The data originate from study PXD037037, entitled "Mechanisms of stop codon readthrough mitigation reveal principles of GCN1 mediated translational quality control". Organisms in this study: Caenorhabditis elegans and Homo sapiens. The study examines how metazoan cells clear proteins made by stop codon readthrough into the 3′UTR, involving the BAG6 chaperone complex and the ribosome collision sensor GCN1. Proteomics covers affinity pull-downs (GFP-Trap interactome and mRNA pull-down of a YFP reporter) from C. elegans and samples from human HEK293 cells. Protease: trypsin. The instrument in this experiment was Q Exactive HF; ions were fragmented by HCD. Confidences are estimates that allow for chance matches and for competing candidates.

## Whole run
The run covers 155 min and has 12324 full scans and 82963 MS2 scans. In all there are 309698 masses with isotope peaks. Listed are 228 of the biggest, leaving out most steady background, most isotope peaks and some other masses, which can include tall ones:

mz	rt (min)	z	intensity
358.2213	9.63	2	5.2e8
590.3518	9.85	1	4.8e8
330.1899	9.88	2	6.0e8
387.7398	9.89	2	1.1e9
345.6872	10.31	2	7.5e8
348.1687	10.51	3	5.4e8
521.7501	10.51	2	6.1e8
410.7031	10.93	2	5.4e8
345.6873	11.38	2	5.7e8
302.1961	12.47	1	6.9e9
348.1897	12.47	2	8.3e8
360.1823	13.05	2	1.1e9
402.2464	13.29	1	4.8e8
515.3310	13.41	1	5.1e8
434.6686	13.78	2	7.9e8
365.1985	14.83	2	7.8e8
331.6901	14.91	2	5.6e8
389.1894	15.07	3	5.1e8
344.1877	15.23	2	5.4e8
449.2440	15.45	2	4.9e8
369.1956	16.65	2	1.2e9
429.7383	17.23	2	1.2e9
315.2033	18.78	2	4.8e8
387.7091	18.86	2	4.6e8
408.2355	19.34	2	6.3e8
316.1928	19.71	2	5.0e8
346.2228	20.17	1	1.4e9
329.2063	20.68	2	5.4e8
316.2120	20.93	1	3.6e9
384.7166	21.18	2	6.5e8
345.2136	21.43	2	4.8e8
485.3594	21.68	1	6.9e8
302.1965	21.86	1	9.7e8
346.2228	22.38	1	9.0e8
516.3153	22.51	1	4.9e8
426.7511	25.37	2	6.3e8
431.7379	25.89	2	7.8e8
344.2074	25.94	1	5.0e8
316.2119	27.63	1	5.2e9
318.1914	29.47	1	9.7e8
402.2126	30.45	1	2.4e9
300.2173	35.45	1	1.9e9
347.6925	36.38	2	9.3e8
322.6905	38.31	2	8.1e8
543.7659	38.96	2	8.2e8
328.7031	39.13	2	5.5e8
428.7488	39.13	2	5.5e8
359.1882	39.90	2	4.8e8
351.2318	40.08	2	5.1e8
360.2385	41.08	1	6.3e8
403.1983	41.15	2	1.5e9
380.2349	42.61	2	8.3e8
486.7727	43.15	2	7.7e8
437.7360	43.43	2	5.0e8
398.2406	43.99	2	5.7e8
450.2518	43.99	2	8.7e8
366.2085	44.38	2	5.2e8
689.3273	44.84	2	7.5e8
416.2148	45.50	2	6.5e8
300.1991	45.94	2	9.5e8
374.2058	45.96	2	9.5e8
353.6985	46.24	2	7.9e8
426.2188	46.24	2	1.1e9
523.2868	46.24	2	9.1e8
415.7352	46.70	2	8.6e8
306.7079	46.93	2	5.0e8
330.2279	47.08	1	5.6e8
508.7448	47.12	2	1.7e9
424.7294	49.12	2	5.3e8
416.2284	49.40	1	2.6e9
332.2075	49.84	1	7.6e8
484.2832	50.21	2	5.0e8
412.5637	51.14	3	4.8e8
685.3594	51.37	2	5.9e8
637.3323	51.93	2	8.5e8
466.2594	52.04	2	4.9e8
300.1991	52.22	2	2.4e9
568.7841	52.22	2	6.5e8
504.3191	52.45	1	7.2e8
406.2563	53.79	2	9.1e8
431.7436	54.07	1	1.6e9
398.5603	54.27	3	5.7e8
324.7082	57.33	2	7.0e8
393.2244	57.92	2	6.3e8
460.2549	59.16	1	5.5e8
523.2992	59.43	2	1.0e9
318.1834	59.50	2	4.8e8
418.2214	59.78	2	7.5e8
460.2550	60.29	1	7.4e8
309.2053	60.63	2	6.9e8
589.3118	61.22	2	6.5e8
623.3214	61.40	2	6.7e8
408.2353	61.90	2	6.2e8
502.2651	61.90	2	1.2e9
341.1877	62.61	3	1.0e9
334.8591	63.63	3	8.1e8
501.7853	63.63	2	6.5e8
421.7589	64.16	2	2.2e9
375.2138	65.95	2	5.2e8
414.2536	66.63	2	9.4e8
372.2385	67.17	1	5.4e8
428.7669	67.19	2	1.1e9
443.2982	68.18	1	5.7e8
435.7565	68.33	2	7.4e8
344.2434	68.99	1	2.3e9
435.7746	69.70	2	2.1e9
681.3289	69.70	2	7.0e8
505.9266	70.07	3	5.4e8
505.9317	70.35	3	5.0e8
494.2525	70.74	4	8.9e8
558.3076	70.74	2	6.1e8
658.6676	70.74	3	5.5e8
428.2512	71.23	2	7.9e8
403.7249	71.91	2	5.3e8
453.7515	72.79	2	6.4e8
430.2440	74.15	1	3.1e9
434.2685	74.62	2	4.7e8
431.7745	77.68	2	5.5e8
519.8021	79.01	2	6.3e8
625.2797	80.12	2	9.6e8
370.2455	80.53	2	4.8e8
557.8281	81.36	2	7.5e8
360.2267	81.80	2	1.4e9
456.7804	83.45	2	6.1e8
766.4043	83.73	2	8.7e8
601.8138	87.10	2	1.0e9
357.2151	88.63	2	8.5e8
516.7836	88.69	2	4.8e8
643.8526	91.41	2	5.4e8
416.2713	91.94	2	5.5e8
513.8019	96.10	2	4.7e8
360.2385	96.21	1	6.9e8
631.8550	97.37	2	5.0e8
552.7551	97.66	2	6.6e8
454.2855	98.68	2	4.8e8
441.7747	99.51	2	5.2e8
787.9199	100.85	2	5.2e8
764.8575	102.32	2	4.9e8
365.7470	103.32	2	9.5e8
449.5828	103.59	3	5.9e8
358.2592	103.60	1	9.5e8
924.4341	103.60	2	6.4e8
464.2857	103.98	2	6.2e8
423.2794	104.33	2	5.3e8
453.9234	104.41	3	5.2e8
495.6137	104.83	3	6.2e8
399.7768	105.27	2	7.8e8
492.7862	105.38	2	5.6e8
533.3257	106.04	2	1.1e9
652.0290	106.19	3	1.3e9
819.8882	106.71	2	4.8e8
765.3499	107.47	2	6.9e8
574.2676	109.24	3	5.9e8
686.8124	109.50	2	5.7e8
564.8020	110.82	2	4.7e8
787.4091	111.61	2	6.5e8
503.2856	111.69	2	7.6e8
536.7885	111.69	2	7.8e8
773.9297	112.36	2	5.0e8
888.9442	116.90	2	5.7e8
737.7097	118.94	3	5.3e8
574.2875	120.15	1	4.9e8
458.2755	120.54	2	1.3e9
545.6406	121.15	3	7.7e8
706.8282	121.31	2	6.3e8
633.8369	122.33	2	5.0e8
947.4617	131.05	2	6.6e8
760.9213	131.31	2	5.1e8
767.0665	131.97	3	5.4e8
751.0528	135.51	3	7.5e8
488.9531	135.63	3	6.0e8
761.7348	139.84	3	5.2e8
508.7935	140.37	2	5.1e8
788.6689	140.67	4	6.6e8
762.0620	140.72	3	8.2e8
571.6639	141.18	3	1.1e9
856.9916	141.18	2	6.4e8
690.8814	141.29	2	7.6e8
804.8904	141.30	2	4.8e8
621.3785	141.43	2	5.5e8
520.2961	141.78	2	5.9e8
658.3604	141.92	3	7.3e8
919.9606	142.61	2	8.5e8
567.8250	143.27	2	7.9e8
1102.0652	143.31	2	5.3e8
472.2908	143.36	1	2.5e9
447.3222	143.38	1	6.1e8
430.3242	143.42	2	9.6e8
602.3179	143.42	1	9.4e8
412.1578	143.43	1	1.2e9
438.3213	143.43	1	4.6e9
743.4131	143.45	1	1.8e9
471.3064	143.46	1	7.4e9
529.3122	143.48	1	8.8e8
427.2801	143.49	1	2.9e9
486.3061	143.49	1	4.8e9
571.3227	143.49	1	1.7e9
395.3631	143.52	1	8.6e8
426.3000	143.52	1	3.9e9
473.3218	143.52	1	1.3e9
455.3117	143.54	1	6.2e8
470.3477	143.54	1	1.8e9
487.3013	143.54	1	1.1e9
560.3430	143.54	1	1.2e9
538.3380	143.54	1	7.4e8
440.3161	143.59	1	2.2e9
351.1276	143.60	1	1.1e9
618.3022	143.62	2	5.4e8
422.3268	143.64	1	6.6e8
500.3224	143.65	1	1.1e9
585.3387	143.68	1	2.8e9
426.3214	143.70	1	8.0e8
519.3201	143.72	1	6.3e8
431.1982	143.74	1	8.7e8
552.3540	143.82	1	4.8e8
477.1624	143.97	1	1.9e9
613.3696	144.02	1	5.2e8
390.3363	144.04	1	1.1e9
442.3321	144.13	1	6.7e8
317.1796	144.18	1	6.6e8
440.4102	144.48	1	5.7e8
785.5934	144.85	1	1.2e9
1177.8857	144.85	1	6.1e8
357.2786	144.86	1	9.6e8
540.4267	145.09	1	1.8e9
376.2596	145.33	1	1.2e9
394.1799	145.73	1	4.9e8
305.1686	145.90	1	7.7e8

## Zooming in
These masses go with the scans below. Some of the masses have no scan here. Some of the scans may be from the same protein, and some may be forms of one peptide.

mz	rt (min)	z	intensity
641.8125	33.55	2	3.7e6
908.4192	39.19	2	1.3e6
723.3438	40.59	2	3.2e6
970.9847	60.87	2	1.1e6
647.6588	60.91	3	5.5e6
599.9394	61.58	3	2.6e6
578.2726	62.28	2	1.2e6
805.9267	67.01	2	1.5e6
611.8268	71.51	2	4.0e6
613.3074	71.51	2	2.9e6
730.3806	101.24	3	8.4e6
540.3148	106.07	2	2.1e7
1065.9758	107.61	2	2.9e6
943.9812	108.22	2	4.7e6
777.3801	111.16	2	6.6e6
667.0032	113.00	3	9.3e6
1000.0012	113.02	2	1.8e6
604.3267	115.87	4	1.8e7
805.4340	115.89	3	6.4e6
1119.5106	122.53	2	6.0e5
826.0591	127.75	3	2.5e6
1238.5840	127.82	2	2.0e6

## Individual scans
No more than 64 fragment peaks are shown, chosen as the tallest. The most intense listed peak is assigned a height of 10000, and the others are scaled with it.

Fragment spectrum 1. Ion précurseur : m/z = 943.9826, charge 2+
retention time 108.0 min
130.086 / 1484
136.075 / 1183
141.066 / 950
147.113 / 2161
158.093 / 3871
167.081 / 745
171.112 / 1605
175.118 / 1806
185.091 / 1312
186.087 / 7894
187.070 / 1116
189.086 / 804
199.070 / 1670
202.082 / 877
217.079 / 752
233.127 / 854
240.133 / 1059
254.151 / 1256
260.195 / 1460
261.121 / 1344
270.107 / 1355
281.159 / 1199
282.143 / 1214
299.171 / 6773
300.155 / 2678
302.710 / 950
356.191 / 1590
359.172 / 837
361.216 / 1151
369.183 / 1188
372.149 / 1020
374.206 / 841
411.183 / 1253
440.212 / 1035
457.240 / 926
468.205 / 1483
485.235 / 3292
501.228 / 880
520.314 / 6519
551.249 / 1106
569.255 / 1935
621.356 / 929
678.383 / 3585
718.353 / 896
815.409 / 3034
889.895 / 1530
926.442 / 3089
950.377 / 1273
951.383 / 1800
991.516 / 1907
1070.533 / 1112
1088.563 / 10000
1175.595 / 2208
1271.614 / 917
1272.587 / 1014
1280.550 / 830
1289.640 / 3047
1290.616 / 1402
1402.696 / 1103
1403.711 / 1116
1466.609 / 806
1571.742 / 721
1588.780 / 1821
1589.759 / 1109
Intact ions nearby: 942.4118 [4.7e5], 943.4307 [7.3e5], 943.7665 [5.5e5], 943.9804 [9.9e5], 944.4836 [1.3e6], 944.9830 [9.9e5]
ID: NAIGEINSPPTDGTPYLK (prob. 0.99)
Ion assignments: 130.086 y1-NH3 | 136.075 Y immonium | 147.113 y1 | 158.093 a2 | 167.081 internal SP-H2O | 171.112 internal IG | 185.091 internal SP | 186.087 b2 | 187.070 internal GE | 202.082 internal NS | 233.127 internal PY-CO | 260.195 y2 | 261.121 internal PY | 281.159 b3-H2O | 282.143 b3-NH3 | 299.171 b3 | 300.155 internal IGE | 356.191 b4 | 374.206 internal PYL | 457.240 a5 | 468.205 b5-NH3 | 485.235 b5 | 520.314 y4 | 569.255 internal PPTDGT | 621.356 y5 | 678.383 y6 | 991.516 y9 | 1088.563 y10 | 1175.595 y11 | 1271.614 y12-H2O | 1289.640 y12 | 1571.742 y15-NH3 | 1588.780 y15

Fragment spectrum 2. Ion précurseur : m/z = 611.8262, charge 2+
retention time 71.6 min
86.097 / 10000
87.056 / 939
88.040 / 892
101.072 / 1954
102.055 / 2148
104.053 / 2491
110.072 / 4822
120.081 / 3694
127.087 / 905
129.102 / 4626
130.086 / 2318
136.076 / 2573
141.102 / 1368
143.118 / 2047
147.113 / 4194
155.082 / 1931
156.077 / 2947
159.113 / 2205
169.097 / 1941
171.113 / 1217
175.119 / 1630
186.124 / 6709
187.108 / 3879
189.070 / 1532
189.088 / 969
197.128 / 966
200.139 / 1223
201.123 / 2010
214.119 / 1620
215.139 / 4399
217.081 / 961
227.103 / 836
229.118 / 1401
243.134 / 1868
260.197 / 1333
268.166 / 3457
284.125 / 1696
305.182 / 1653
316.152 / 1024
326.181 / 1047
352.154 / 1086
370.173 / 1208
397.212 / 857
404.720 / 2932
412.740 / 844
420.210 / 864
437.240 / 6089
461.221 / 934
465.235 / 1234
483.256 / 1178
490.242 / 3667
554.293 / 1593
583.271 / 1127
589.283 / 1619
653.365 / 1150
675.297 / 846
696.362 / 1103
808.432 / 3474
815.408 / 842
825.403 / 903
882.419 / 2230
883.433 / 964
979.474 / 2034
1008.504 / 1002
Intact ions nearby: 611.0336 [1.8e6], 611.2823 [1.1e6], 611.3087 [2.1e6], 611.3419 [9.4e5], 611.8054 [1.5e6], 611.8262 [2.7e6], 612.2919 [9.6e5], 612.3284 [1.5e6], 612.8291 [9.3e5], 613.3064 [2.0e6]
ID: VSVEPGSQIAVH (prob. 0.50)
Ion assignments: 86.097 L/I immonium | 101.072 Q immonium | 102.055 E immonium | 110.072 H immonium | 156.077 y1 | 159.113 a2 | 169.097 b2-H2O | 187.108 b2 | 268.166 b3-H2O | 284.125 internal EPG | 316.152 internal SVE | 326.181 y3 | 370.173 internal PGSQ | 397.212 b4-H2O | 404.720 y8++ | 483.256 internal PGSQI | 554.293 internal PGSQIA | 808.432 y8

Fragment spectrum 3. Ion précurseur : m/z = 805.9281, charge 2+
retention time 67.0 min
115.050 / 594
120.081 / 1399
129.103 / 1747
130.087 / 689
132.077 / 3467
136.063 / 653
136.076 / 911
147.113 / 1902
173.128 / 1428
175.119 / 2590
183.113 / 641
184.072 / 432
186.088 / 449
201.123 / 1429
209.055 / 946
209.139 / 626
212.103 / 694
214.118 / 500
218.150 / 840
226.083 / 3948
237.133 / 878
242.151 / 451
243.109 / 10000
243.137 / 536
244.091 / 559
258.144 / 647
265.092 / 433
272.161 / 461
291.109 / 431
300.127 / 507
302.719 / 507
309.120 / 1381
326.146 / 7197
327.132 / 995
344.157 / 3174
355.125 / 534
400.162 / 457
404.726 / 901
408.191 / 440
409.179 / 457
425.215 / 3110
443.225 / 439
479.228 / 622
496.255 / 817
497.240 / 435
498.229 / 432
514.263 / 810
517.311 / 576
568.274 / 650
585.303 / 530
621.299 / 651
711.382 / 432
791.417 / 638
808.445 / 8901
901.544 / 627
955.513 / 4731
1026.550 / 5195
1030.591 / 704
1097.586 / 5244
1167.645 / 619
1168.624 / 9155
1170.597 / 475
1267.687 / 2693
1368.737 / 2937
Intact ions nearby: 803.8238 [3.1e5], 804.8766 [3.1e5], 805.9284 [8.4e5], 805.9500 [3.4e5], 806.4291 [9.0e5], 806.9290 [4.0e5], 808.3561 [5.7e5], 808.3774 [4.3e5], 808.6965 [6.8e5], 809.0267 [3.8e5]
ID: NQTVAAAFPGHTAAVR (prob. 0.99)
Ion assignments: 120.081 F immonium | 173.128 internal TV-CO | 175.119 y1 | 183.113 internal TV-H2O | 201.123 internal TV | 214.118 internal AAA | 226.083 b2-NH3 | 242.151 internal VAA | 243.109 b2 | 272.161 internal TVA | 326.146 b3-H2O | 327.132 b3-NH3 | 344.157 b3 | 404.726 y8++ | 425.215 b4-H2O | 443.225 b4 | 496.255 b5-H2O | 497.240 b5-NH3 | 514.263 b5 | 517.311 y5 | 568.274 b6-NH3 | 585.303 b6 | 791.417 y8-NH3 | 808.445 y8 | 955.513 y9 | 1026.550 y10 | 1097.586 y11 | 1168.624 y12 | 1267.687 y13 | 1368.737 y14

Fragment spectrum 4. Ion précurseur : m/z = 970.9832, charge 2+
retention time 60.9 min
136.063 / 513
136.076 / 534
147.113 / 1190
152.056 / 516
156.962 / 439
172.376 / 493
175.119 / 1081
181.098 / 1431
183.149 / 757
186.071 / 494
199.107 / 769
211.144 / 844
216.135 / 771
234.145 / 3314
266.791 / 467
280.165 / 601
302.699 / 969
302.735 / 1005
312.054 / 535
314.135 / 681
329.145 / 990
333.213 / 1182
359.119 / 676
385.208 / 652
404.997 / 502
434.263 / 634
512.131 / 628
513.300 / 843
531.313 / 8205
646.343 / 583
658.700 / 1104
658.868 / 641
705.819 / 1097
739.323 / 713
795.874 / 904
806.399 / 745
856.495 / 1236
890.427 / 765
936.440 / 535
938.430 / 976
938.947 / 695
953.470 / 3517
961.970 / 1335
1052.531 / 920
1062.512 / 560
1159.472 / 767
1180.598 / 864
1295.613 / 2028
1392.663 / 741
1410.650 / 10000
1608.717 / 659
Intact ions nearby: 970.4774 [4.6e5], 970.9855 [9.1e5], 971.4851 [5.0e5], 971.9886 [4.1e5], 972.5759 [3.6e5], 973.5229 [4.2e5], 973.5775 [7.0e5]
ID: LPERVNEDVQDDPTVSK (prob. 0.99)
Ion assignments: 147.113 y1 | 181.098 internal PT-H2O | 183.149 a2 | 199.107 internal PT | 211.144 b2 | 216.135 y2-H2O | 234.145 y2 | 314.135 internal DPT | 333.213 y3 | 359.119 internal NED | 385.208 internal PTVS | 434.263 y4 | 513.300 y5-H2O | 531.313 y5 | 646.343 y6 | 705.819 b12++ | 795.874 b14-H2O++ | 936.440 b8-NH3 | 953.470 b8 | 961.970 parent-H2O++ | 1052.531 b9 | 1180.598 b10 | 1295.613 b11 | 1410.650 b12

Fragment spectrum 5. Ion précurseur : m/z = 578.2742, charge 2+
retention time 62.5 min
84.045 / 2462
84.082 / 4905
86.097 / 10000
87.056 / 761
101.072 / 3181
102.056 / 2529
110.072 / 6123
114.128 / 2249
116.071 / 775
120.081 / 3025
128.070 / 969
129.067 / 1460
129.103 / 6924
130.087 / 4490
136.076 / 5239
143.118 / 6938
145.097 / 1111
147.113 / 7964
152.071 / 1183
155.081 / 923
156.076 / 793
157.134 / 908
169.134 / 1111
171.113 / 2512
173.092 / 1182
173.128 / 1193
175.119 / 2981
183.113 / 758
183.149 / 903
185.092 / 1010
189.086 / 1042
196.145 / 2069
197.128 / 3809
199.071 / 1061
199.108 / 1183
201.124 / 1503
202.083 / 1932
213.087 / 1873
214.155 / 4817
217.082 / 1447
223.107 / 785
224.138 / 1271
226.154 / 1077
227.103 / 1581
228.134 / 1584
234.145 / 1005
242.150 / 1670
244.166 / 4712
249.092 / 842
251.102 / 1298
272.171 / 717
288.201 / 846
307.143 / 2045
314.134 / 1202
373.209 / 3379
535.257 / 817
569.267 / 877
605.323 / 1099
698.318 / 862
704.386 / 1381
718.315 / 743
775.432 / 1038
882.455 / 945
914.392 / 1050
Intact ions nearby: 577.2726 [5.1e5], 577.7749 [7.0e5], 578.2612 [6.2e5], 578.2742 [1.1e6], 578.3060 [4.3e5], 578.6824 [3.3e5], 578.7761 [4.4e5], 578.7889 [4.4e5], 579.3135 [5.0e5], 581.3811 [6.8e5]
ID: QLSEYDLC[Carbamidomethyl]K (prob. 0.98)
Ion assignments: 84.045 E-H2O immonium | 84.082 K-NH3 immonium | 86.097 L/I immonium | 101.072 a1 | 102.056 E immonium | 129.103 y1-H2O | 130.087 y1-NH3 | 136.076 Y immonium | 147.113 y1 | 214.155 a2 | 224.138 b2-H2O | 242.150 b2 | 307.143 y2 | 535.257 y4 | 569.267 parent-H2O++ | 698.318 y5 | 914.392 y7

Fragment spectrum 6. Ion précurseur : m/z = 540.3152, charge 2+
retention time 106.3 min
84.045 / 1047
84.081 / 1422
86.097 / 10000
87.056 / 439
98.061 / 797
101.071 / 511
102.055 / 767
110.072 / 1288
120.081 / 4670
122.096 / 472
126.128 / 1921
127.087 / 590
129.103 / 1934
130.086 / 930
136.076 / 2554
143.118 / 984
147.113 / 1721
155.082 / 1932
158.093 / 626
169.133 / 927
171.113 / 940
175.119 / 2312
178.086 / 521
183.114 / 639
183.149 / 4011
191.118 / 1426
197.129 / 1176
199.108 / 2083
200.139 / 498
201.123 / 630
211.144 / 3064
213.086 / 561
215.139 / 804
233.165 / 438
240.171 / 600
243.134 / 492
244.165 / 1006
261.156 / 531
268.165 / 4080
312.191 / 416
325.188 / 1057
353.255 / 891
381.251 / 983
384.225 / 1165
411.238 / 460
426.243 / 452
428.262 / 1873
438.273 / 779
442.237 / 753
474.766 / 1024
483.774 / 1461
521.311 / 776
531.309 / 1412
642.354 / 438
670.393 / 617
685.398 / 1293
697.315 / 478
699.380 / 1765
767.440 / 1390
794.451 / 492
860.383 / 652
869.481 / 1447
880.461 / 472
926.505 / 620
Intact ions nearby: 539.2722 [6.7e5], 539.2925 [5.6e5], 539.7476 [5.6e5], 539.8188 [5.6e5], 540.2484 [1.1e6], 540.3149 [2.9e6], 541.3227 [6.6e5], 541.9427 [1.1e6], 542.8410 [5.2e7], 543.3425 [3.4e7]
ID: VAPLGPEQLR (prob. 0.95)
Ion assignments: 84.045 E-H2O immonium | 86.097 L/I immonium | 101.071 Q immonium | 102.055 E immonium | 143.118 a2 | 158.093 y1-NH3 | 171.113 b2 | 175.119 y1 | 240.171 a3 | 268.165 b3 | 353.255 a4 | 381.251 b4 | 438.273 b5 | 531.309 parent-H2O++ | 642.354 y5 | 699.380 y6 | 794.451 y7-H2O

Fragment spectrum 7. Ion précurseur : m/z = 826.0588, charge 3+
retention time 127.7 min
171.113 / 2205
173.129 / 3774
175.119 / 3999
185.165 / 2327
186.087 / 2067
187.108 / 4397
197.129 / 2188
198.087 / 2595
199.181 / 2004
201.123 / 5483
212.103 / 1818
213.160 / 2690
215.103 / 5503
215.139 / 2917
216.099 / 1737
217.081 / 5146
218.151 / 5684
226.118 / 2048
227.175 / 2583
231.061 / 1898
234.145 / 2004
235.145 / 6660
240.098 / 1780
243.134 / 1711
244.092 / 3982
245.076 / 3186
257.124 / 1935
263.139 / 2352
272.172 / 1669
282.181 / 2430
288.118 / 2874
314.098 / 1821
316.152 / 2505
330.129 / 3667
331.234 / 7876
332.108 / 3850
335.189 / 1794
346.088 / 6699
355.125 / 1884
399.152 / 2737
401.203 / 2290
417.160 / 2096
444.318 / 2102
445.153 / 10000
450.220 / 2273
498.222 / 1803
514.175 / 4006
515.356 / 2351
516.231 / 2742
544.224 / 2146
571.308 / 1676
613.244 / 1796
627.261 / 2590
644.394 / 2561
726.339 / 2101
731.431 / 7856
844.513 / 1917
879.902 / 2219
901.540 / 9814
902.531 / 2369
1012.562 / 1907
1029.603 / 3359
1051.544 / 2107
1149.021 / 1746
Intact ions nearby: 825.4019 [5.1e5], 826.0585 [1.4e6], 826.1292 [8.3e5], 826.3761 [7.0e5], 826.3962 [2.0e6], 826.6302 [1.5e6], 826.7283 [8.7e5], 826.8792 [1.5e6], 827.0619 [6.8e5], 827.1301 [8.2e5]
ID: VDDDVSIDESEDQQGLSEAILAK (prob. 0.99)
Ion assignments: 187.108 a2 | 201.123 y2-NH3 | 215.103 b2 | 218.151 y2 | 288.118 internal SEA | 314.098 internal DES-H2O | 316.152 internal SID | 330.129 b3 | 331.234 y3 | 332.108 internal DES | 346.088 internal DDD | 401.203 internal LSEA | 417.160 a4 | 444.318 y4 | 445.153 b4 | 515.356 y5 | 516.231 a5 | 544.224 b5 | 613.244 b6-H2O | 644.394 y6 | 726.339 b7-H2O | 731.431 y7 | 844.513 y8 | 901.540 y9 | 1012.562 y10-NH3 | 1029.603 y10

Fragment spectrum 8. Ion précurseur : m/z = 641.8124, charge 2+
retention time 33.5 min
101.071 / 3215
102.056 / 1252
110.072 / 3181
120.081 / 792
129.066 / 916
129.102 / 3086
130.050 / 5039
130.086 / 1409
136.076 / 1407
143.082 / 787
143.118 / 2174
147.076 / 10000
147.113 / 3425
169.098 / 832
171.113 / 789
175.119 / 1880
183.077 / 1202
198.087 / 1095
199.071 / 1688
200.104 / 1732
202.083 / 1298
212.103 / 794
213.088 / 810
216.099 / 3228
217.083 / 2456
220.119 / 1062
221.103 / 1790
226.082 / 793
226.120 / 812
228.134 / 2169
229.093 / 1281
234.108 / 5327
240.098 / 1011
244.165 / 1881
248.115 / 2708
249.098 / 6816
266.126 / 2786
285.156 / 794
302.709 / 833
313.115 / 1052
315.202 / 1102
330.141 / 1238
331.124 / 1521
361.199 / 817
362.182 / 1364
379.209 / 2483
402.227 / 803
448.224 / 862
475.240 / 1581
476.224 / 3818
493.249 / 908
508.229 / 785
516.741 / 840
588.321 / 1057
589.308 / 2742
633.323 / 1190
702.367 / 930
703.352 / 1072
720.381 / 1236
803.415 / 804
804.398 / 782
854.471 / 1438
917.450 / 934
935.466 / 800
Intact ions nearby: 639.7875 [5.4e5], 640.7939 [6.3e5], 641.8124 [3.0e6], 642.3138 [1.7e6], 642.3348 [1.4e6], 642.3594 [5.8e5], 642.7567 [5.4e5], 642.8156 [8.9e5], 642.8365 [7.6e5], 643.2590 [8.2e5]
ID: QHLNLNTNNSQ (prob. 0.99)
Ion assignments: 101.071 a1 | 110.072 H immonium | 129.066 y1-H2O | 130.050 y1-NH3 | 147.076 y1 | 202.083 internal NS | 216.099 y2-H2O | 217.083 y2-NH3 | 228.134 internal LN | 229.093 internal NN | 234.108 y2 | 248.115 b2-H2O | 249.098 b2-NH3 | 266.126 b2 | 330.141 y3-H2O | 331.124 y3-NH3 | 361.199 b3-H2O | 362.182 b3-NH3 | 379.209 b3 | 475.240 b4-H2O | 476.224 b4-NH3 | 493.249 b4 | 516.741 b9-NH3++ | 588.321 b5-H2O | 589.308 b5-NH3 | 702.367 b6-H2O | 703.352 b6-NH3 | 720.381 b6 | 803.415 b7-H2O | 804.398 b7-NH3 | 917.450 b8-H2O | 935.466 b8

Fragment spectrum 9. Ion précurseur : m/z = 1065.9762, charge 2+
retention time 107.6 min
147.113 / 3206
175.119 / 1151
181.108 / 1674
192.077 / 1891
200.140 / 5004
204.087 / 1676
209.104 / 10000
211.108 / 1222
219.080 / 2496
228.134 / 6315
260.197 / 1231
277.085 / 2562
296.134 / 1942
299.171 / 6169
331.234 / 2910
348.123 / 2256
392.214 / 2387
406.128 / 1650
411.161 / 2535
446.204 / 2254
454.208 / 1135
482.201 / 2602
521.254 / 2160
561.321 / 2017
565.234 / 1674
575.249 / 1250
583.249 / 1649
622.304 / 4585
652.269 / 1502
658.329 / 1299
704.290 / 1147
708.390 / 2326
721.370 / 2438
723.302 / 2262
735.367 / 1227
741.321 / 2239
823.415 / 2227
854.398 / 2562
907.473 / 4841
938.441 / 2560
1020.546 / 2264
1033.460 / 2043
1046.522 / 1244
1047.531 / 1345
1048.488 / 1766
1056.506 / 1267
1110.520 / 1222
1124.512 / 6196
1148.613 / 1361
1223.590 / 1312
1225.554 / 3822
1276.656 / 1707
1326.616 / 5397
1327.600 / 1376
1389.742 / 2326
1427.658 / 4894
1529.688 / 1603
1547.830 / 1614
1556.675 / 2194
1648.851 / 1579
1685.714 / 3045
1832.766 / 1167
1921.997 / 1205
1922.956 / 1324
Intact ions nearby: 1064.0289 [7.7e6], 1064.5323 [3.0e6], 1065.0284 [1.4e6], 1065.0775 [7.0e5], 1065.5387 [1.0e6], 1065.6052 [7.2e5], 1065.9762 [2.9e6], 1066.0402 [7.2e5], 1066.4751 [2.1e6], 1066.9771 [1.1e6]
ID: NLAM[Oxidation]EETTTGEDDFTEAIK (prob. 0.99)
Ion assignments: 147.113 y1 | 200.140 a2 | 211.108 b2-NH3 | 219.080 internal AM[Oxidation] | 228.134 b2 | 260.197 y2 | 277.085 internal M[Oxidation]E | 299.171 b3 | 331.234 y3 | 348.123 internal AM[Oxidation]E | 406.128 internal M[Oxidation]EE | 446.204 b4 | 561.321 y5 | 575.249 b5 | 704.290 b6 | 708.390 y6 | 823.415 y7 | 938.441 y8 | 1124.512 y10 | 1225.554 y11 | 1326.616 y12 | 1427.658 y13 | 1556.675 y14 | 1685.714 y15 | 1832.766 y16

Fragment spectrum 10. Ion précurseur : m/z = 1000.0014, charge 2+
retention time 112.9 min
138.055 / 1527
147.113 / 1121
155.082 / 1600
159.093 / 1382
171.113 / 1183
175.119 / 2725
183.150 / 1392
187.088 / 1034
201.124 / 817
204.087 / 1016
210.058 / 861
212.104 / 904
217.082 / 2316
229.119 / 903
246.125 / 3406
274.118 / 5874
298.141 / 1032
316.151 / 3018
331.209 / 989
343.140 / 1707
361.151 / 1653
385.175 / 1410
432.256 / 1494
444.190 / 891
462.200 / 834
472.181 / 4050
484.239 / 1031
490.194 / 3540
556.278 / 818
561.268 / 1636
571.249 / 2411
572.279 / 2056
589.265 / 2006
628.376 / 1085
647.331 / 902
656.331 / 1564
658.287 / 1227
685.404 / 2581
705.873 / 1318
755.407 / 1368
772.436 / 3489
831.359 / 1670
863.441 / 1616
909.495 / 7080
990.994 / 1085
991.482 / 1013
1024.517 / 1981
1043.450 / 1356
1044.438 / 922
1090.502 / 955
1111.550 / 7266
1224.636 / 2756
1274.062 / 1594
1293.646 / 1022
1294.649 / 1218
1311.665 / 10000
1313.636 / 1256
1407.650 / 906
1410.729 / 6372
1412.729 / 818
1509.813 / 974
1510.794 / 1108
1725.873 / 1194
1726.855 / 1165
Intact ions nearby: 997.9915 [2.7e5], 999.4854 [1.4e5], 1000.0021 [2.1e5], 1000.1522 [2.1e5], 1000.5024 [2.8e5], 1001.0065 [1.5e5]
ID: SWSEVVSLSDHSGPVTGVR (prob. 0.99)
Ion assignments: 155.082 internal GP | 159.093 W immonium | 175.119 y1 | 201.124 internal SL | 217.082 internal SE | 229.119 internal EV | 246.125 a2 | 274.118 b2 | 298.141 internal SEV-H2O | 316.151 internal SEV | 331.209 y3 | 343.140 b3-H2O | 361.151 b3 | 432.256 y4 | 462.200 a4 | 472.181 b4-H2O | 490.194 b4 | 556.278 y11++ | 561.268 a5 | 571.249 b5-H2O | 589.265 b5 | 628.376 y6 | 647.331 y13-H2O++ | 656.331 y13++ | 685.404 y7 | 705.873 y14++ | 755.407 y15++ | 772.436 y8 | 863.441 y17++ | 909.495 y9 | 990.994 parent-H2O++ | 991.482 parent-NH3++ | 1024.517 y10 | 1090.502 b10 | 1111.550 y11 | 1224.636 y12 | 1293.646 y13-H2O | 1294.649 y13-NH3 | 1311.665 y13 | 1410.729 y14 | 1509.813 y15 | 1725.873 y17

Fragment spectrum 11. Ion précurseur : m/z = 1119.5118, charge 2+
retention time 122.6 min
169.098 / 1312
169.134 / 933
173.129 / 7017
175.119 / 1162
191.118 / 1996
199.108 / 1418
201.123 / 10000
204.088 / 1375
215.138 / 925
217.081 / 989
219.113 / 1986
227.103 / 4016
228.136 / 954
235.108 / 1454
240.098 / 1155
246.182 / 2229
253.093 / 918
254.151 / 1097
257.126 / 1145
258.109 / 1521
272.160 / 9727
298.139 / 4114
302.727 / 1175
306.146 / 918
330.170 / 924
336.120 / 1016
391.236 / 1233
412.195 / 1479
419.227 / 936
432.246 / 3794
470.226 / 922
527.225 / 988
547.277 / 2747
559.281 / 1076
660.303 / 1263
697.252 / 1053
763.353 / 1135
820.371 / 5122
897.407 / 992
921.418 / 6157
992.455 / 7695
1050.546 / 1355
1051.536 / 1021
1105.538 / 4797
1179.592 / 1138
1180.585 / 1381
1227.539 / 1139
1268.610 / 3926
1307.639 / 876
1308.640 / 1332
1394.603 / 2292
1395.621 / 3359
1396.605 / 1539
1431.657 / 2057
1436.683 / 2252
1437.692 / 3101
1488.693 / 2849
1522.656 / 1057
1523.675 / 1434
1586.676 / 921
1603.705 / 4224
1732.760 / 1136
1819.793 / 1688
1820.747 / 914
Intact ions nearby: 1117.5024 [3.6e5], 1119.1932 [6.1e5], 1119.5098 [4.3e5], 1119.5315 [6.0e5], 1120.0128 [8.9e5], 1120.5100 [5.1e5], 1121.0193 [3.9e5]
ID: SIAFSEN[Deamidated]GYYLATGSEDGEVK (prob. 0.99)
Ion assignments: 173.129 a2 | 191.118 internal AF-CO | 201.123 b2 | 217.081 internal SE | 219.113 internal AF | 235.108 internal FS | 246.182 y2 | 254.151 b3-H2O | 272.160 b3 | 306.146 internal AFS | 336.120 internal N[Deamidated]GY | 391.236 a4 | 419.227 b4 | 432.246 y4 | 547.277 y5 | 763.353 y7 | 820.371 y8 | 921.418 y9 | 992.455 y10 | 1105.538 y11 | 1268.610 y12 | 1431.657 y13 | 1488.693 y14 | 1586.676 y15-NH3 | 1603.705 y15 | 1732.760 y16 | 1819.793 y17

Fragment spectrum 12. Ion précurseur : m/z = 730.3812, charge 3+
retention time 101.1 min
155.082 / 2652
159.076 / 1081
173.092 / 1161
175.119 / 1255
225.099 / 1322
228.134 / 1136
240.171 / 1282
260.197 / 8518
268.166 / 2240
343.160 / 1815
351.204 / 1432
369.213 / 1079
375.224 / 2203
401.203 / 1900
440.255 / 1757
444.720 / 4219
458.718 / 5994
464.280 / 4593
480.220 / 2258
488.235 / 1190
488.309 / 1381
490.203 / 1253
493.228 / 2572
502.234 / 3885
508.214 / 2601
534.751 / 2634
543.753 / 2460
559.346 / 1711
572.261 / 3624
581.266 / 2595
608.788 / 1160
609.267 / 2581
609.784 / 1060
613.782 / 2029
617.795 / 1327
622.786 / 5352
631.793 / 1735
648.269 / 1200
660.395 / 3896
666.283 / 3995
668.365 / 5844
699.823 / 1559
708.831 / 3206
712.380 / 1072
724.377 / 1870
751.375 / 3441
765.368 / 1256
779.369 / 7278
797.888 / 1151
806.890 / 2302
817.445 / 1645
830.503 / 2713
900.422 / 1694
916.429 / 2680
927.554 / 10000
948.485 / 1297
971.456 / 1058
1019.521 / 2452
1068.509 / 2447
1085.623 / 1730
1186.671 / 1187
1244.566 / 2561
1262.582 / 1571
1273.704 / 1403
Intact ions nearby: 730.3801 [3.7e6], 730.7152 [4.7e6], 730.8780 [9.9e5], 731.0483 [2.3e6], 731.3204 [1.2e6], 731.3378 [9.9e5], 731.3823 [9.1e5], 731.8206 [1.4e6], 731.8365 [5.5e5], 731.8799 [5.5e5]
ID: [Gln->pyro-Glu]-QTASHTGIHSTGTPGITALDIK (prob. 0.99)
Ion assignments: 155.082 internal PG | 159.076 internal AS | 173.092 internal TA | 225.099 internal SH | 260.197 y2 | 268.166 internal PGI | 369.213 internal TPGI | 375.224 y3 | 401.203 internal TALD | 458.718 b9++ | 464.280 y9++ | 480.220 a5 | 488.309 y4 | 490.203 b5-H2O | 493.228 b10-H2O++ | 502.234 b10++ | 508.214 b5 | 543.753 b11-H2O++ | 559.346 y5 | 572.261 b12-H2O++ | 581.266 b12++ | 609.267 b6 | 622.786 b13-H2O++ | 631.793 b13++ | 648.269 b7-H2O | 660.395 y6 | 666.283 b7 | 699.823 b15-H2O++ | 708.831 b15++ | 724.377 parent-H2O+++ | 751.375 a8 | 765.368 b16++ | 779.369 b8 | 806.890 b17-H2O++ | 830.503 y8 | 916.429 b9 | 927.554 y9 | 1085.623 y11 | 1186.671 y12 | 1244.566 b13-H2O | 1262.582 b13 | 1273.704 y13
Probably co-isolated: ADVGVAMGLAGSDVAK, charge 2, m/z 730.88; its peaks: 343.160 b4 | 817.445 y9 | 948.485 y10 | 1019.521 y11

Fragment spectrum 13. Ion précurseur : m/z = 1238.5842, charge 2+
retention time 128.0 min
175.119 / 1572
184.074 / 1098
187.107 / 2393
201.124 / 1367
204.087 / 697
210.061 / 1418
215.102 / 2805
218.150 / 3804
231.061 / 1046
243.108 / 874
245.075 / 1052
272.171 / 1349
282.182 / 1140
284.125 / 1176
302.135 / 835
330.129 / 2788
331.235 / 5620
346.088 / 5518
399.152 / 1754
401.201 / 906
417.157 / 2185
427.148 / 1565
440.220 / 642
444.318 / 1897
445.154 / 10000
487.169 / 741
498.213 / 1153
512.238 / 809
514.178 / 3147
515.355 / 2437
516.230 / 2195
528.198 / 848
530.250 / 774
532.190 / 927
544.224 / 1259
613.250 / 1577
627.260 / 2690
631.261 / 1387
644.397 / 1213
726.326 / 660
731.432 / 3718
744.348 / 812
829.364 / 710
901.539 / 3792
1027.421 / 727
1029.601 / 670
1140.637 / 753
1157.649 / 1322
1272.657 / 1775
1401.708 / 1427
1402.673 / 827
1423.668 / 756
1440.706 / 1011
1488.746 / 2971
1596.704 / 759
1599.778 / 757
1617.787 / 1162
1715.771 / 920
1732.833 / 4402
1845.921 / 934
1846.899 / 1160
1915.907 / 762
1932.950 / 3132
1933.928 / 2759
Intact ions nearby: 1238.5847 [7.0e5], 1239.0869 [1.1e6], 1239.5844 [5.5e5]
The same neutral mass as scan 7, in a different charge state and at about the same time. The peaks in common include scan 7's y2, y3, y4, y5, y6, y7, y9 and y10.
ID: VDDDVSIDESEDQQGLSEAILAK (prob. 0.99)
Ion assignments: 187.107 a2 | 201.124 y2-NH3 | 215.102 b2 | 218.150 y2 | 231.061 internal DD | 245.075 internal DE | 302.135 a3 | 330.129 b3 | 331.235 y3 | 346.088 internal DDD | 401.201 internal LSEA | 427.148 b4-H2O | 444.318 y4 | 445.154 b4 | 515.355 y5 | 516.230 a5 | 544.224 b5 | 613.250 b6-H2O | 631.261 b6 | 644.397 y6 | 726.326 b7-H2O | 731.432 y7 | 744.348 b7 | 901.539 y9 | 1029.601 y10 | 1140.637 y11-NH3 | 1157.649 y11 | 1272.657 y12 | 1401.708 y13 | 1488.746 y14 | 1599.778 y15-H2O | 1617.787 y15 | 1715.771 y16-NH3 | 1732.833 y16 | 1845.921 y17 | 1915.907 y18-NH3 | 1932.950 y18

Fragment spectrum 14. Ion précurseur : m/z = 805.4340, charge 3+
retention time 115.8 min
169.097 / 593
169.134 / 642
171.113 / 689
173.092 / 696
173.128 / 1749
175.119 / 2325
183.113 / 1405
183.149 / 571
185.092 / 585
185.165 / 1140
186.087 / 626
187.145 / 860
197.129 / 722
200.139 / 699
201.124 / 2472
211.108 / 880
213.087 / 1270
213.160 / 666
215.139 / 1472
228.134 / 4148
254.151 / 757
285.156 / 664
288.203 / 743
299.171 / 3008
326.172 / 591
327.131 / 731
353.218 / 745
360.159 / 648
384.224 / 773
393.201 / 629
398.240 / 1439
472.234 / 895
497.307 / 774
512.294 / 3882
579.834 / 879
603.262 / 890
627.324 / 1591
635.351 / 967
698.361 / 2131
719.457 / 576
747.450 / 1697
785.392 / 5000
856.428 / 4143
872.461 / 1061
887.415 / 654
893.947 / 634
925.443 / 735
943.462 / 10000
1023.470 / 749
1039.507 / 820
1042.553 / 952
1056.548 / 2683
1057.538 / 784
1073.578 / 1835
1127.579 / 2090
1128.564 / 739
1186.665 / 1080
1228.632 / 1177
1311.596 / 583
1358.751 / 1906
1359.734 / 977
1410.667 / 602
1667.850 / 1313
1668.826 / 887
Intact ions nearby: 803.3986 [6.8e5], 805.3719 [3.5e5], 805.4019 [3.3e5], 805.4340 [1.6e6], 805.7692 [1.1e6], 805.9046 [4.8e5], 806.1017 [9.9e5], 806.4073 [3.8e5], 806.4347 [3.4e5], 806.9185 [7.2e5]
ID: INAVVLHPDNITAISASADSHIR (prob. 0.99)
Ion assignments: 171.113 internal AV | 173.092 internal TA | 173.128 internal IS-CO | 175.119 y1 | 183.113 internal IS-H2O | 185.092 internal PD-CO | 185.165 internal VL-CO | 186.087 internal NA | 187.145 internal IT-CO | 197.129 internal IT-H2O | 200.139 a2 | 201.124 internal IS | 211.108 b2-NH3 | 213.087 internal PD | 213.160 internal VL | 215.139 internal IT | 228.134 b2 | 285.156 internal NAV | 288.203 y2 | 299.171 b3 | 327.131 internal PDN | 384.224 internal NAVV | 393.201 y7++ | 398.240 b4 | 472.234 y9++ | 497.307 b5 | 512.294 y4 | 627.324 y5 | 635.351 b12-H2O++ | 698.361 y6 | 719.457 a7 | 747.450 b7 | 785.392 y7 | 856.428 y8 | 893.947 y17-H2O++ | 925.443 y9-H2O | 943.462 y9 | 1039.507 y10-NH3 | 1056.548 y10 | 1073.578 b10 | 1127.579 y11 | 1186.665 b11 | 1228.632 y12 | 1358.751 b13 | 1667.850 y16

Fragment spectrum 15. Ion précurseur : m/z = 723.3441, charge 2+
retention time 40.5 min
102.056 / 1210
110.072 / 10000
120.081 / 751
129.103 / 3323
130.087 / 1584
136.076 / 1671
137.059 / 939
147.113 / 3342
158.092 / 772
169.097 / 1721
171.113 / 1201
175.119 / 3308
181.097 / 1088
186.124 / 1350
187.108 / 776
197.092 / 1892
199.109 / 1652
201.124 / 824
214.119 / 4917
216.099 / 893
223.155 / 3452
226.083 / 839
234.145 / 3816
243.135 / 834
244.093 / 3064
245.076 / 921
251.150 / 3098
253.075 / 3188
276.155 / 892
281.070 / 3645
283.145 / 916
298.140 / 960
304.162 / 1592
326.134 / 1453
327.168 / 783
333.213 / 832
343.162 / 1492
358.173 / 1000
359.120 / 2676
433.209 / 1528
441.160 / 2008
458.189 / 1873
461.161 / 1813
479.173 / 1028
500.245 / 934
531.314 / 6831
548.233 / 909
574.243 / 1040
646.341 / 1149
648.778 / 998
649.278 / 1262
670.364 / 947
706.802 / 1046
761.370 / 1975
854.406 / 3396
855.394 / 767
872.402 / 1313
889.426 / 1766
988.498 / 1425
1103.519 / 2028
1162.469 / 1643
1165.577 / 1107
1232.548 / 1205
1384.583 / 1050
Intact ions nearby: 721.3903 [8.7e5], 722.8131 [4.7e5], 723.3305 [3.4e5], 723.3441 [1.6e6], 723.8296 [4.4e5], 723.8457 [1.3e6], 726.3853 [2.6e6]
Against scan 4, this peptide measures about 495.28 Da lighter. Recurring here: that scan's y1, y2, y3, y5 and y6. Shifted by that mass: that scan's b8 to 458.189 (b4 here).
ID: VNEDVQDDPTVSK (prob. 0.99)
Ion assignments: 102.056 E immonium | 129.103 y1-H2O | 130.087 y1-NH3 | 147.113 y1 | 186.124 a2 | 197.092 b2-NH3 | 214.119 b2 | 234.145 y2 | 326.134 b3-NH3 | 333.213 y3 | 343.162 b3 | 359.120 internal NED | 441.160 b4-NH3 | 458.189 b4 | 531.314 y5 | 646.341 y6 | 761.370 y7 | 872.402 y8-NH3 | 889.426 y8 | 988.498 y9 | 1103.519 y10

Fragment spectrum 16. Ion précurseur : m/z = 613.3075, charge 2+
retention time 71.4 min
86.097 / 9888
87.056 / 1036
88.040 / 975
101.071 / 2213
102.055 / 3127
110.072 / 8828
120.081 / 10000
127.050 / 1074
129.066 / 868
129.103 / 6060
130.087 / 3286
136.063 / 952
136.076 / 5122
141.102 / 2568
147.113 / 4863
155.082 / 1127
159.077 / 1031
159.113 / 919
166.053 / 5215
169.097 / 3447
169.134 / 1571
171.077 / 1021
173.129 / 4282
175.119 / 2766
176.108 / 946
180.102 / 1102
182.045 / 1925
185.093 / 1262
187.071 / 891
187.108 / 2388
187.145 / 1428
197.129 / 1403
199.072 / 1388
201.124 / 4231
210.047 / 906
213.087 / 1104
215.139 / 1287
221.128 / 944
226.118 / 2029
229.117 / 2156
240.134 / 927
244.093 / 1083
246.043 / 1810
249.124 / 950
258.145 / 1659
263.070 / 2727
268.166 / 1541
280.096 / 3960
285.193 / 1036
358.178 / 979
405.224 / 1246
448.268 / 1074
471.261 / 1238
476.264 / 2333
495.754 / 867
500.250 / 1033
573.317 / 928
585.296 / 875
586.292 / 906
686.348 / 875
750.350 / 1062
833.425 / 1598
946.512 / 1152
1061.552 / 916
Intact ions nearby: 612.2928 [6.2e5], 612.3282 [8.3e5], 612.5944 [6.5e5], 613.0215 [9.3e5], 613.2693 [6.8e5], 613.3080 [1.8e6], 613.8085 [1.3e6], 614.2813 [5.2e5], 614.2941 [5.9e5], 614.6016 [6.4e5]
ID: APVAHPPYINM[Oxidation] (prob. 0.98)
Ion assignments: 86.097 L/I immonium | 87.056 N immonium | 102.055 y1-CH4SO | 110.072 H immonium | 136.076 Y immonium | 141.102 a2 | 166.053 y1 | 169.097 b2 | 263.070 y2-NH3 | 268.166 b3 | 280.096 y2 | 358.178 internal PPY | 405.224 internal PVAH | 448.268 a5 | 471.261 internal PPYI | 476.264 b5 | 573.317 b6 | 686.348 y6-CH4SO | 750.350 y6 | 833.425 b8 | 946.512 b9

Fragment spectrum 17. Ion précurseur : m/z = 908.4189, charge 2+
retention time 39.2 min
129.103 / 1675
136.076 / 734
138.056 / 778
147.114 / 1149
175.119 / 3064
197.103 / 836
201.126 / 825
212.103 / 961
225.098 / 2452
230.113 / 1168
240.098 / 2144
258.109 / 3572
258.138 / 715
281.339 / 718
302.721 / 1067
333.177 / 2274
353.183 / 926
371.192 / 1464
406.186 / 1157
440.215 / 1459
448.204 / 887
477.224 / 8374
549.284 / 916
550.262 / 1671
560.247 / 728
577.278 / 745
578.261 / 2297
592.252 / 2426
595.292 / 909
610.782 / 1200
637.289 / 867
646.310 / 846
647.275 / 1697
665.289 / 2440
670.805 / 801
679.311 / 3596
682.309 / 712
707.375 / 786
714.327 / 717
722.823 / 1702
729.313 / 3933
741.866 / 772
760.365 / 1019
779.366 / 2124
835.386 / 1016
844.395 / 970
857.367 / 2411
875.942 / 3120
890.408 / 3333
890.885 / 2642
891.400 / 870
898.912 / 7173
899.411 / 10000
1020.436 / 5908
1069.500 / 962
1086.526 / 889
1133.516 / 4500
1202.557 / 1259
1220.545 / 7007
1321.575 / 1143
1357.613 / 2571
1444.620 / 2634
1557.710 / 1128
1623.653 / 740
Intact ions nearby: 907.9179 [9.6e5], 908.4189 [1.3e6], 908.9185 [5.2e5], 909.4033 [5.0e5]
ID: QELSHSLYQHDAAC[Carbamidomethyl]R picked at isotope +1 (prob. 0.99)
Ion assignments: 136.076 Y immonium | 175.119 y1 | 197.103 internal SH-CO | 225.098 internal SH | 230.113 a2 | 240.098 b2-H2O | 258.109 b2 | 353.183 b3-H2O | 371.192 b3 | 406.186 y3 | 440.215 b4-H2O | 477.224 y4 | 577.278 b5-H2O | 578.261 b5-NH3 | 592.252 y5 | 595.292 b5 | 610.782 y10++ | 665.289 b6-NH3 | 670.805 y11-NH3++ | 679.311 y11++ | 682.309 b6 | 722.823 y12++ | 729.313 y6 | 779.366 y13++ | 835.386 y14-NH3++ | 857.367 y7 | 898.912 parent-H2O++ | 899.411 parent-NH3++ | 1020.436 y8 | 1069.500 b9-NH3 | 1086.526 b9 | 1133.516 y9 | 1202.557 y10-H2O | 1220.545 y10 | 1321.575 b11-NH3 | 1357.613 y11 | 1444.620 y12 | 1557.710 y13

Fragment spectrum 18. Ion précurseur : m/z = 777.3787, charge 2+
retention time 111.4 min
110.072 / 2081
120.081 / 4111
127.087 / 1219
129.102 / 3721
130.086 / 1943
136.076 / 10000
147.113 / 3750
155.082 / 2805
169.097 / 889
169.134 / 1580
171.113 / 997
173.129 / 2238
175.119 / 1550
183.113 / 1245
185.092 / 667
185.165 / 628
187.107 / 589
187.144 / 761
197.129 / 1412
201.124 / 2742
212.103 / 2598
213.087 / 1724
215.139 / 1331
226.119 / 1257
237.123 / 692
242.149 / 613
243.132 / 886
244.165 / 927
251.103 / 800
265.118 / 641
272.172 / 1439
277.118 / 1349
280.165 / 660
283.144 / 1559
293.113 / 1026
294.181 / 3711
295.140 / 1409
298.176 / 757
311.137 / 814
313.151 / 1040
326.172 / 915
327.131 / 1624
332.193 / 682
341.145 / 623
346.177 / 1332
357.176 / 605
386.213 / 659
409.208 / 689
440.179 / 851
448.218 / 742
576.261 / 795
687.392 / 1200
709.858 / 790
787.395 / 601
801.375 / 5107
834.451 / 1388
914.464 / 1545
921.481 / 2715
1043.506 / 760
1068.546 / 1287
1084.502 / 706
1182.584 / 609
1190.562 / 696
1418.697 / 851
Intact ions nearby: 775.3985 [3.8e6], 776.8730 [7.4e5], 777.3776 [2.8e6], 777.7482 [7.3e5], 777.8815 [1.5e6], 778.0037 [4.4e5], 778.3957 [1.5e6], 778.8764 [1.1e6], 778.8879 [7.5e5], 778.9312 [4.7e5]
ID: LSYFELPQDENAK (prob. 0.99)
Ion assignments: 120.081 F immonium | 129.102 y1-H2O | 130.086 y1-NH3 | 136.076 Y immonium | 147.113 y1 | 173.129 a2 | 183.113 b2-H2O | 201.124 b2 | 332.193 y3 | 341.145 internal PQD | 346.177 b3-H2O | 440.179 internal YFE | 576.261 y5 | 801.375 y7 | 914.464 y8 | 1043.506 y9 | 1190.562 y10

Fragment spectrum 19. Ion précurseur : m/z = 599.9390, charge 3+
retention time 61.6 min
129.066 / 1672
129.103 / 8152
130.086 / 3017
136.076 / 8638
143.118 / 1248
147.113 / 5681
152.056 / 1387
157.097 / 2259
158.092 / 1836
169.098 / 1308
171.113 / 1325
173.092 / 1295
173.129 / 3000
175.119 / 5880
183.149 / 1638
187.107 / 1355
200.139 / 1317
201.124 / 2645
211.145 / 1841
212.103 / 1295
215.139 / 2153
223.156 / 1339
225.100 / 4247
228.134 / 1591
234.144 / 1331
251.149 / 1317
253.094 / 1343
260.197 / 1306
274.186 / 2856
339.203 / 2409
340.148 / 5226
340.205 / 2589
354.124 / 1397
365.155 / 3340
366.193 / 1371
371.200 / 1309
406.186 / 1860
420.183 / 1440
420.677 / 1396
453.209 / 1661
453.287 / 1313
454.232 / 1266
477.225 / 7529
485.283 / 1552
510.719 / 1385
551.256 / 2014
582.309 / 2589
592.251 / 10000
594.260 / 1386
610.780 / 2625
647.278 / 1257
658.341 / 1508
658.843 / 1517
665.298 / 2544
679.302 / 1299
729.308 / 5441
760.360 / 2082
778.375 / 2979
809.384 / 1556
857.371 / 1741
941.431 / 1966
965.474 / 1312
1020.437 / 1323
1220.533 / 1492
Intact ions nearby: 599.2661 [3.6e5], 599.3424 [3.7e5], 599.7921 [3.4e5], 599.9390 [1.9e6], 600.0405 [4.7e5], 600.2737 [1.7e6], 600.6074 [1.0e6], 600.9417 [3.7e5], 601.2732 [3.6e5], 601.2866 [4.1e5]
ID: [Gln->pyro-Glu]-QELSHSLYQHDAAC[Carbamidomethyl]R (prob. 0.99)
Ion assignments: 136.076 Y immonium | 158.092 y1-NH3 | 173.129 internal LS-CO | 175.119 y1 | 201.124 internal LS | 225.100 internal SH | 253.094 internal HD | 365.155 y6++ | 406.186 y3 | 420.183 y7-H2O++ | 420.677 y7-NH3++ | 477.225 y4 | 510.719 y8++ | 592.251 y5 | 594.260 parent-NH3+++ | 610.780 y10++ | 647.278 b6-H2O | 665.298 b6 | 679.302 y11++ | 729.308 y6 | 760.360 b7-H2O | 778.375 b7 | 857.371 y7 | 941.431 b8 | 1020.437 y8 | 1220.533 y10

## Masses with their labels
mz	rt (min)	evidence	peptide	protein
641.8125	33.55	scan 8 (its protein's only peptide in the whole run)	QHLNLNTNNSQ	B0416.7 (rests on one peptide)
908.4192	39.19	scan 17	QELSHSLYQHDAAC[Carbamidomethyl]R picked at isotope +1	prp-19
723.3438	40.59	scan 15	VNEDVQDDPTVSK	teg-4
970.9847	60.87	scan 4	LPERVNEDVQDDPTVSK	teg-4
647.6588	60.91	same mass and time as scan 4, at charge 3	LPERVNEDVQDDPTVSK	teg-4
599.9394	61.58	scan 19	[Gln->pyro-Glu]-QELSHSLYQHDAAC[Carbamidomethyl]R	prp-19
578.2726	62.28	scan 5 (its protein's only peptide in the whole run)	QLSEYDLC[Carbamidomethyl]K	Secreted protein (O45783) (rests on one peptide)
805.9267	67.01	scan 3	NQTVAAAFPGHTAAVR	prp-19
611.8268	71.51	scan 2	VSVEPGSQIAVH (only a guess)	prp-19, if the peptide is right
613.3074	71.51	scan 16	APVAHPPYINM[Oxidation]	his-24
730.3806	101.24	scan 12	[Gln->pyro-Glu]-QTASHTGIHSTGTPGITALDIK	prp-19
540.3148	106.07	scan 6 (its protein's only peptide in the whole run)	VAPLGPEQLR	ZNF839 (rests on one peptide)
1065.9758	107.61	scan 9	NLAM[Oxidation]EETTTGEDDFTEAIK	BSD domain-containing protein (Q965R9)
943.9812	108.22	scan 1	NAIGEINSPPTDGTPYLK	K07C11.7
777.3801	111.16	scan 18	LSYFELPQDENAK	teg-4
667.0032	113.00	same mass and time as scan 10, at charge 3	SWSEVVSLSDHSGPVTGVR	prp-19
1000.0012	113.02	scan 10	SWSEVVSLSDHSGPVTGVR	prp-19
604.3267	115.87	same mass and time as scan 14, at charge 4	INAVVLHPDNITAISASADSHIR	prp-19
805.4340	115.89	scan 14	INAVVLHPDNITAISASADSHIR	prp-19
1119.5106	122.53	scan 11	SIAFSEN[Deamidated]GYYLATGSEDGEVK	prp-19
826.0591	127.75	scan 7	VDDDVSIDESEDQQGLSEAILAK	prp-19
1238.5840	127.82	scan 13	VDDDVSIDESEDQQGLSEAILAK	prp-19

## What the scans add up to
- Scans 3, 7, 10, 11, 12, 13, 14, 17 and 19: 7 peptides of Pre-mRNA-processing factor 19 (prp-19, Q10051). These scans cover residues 102-116, 143-165, 199-220, 254-276, 369-405 and 452-470 of its 492 residues. Scan 2 may belong here too.
- Scans 4, 15 and 18: 3 peptides of Splicing factor 3B subunit 3 (teg-4, O44985). These scans cover residues 871-883 and 1061-1077 of its 1220 residues.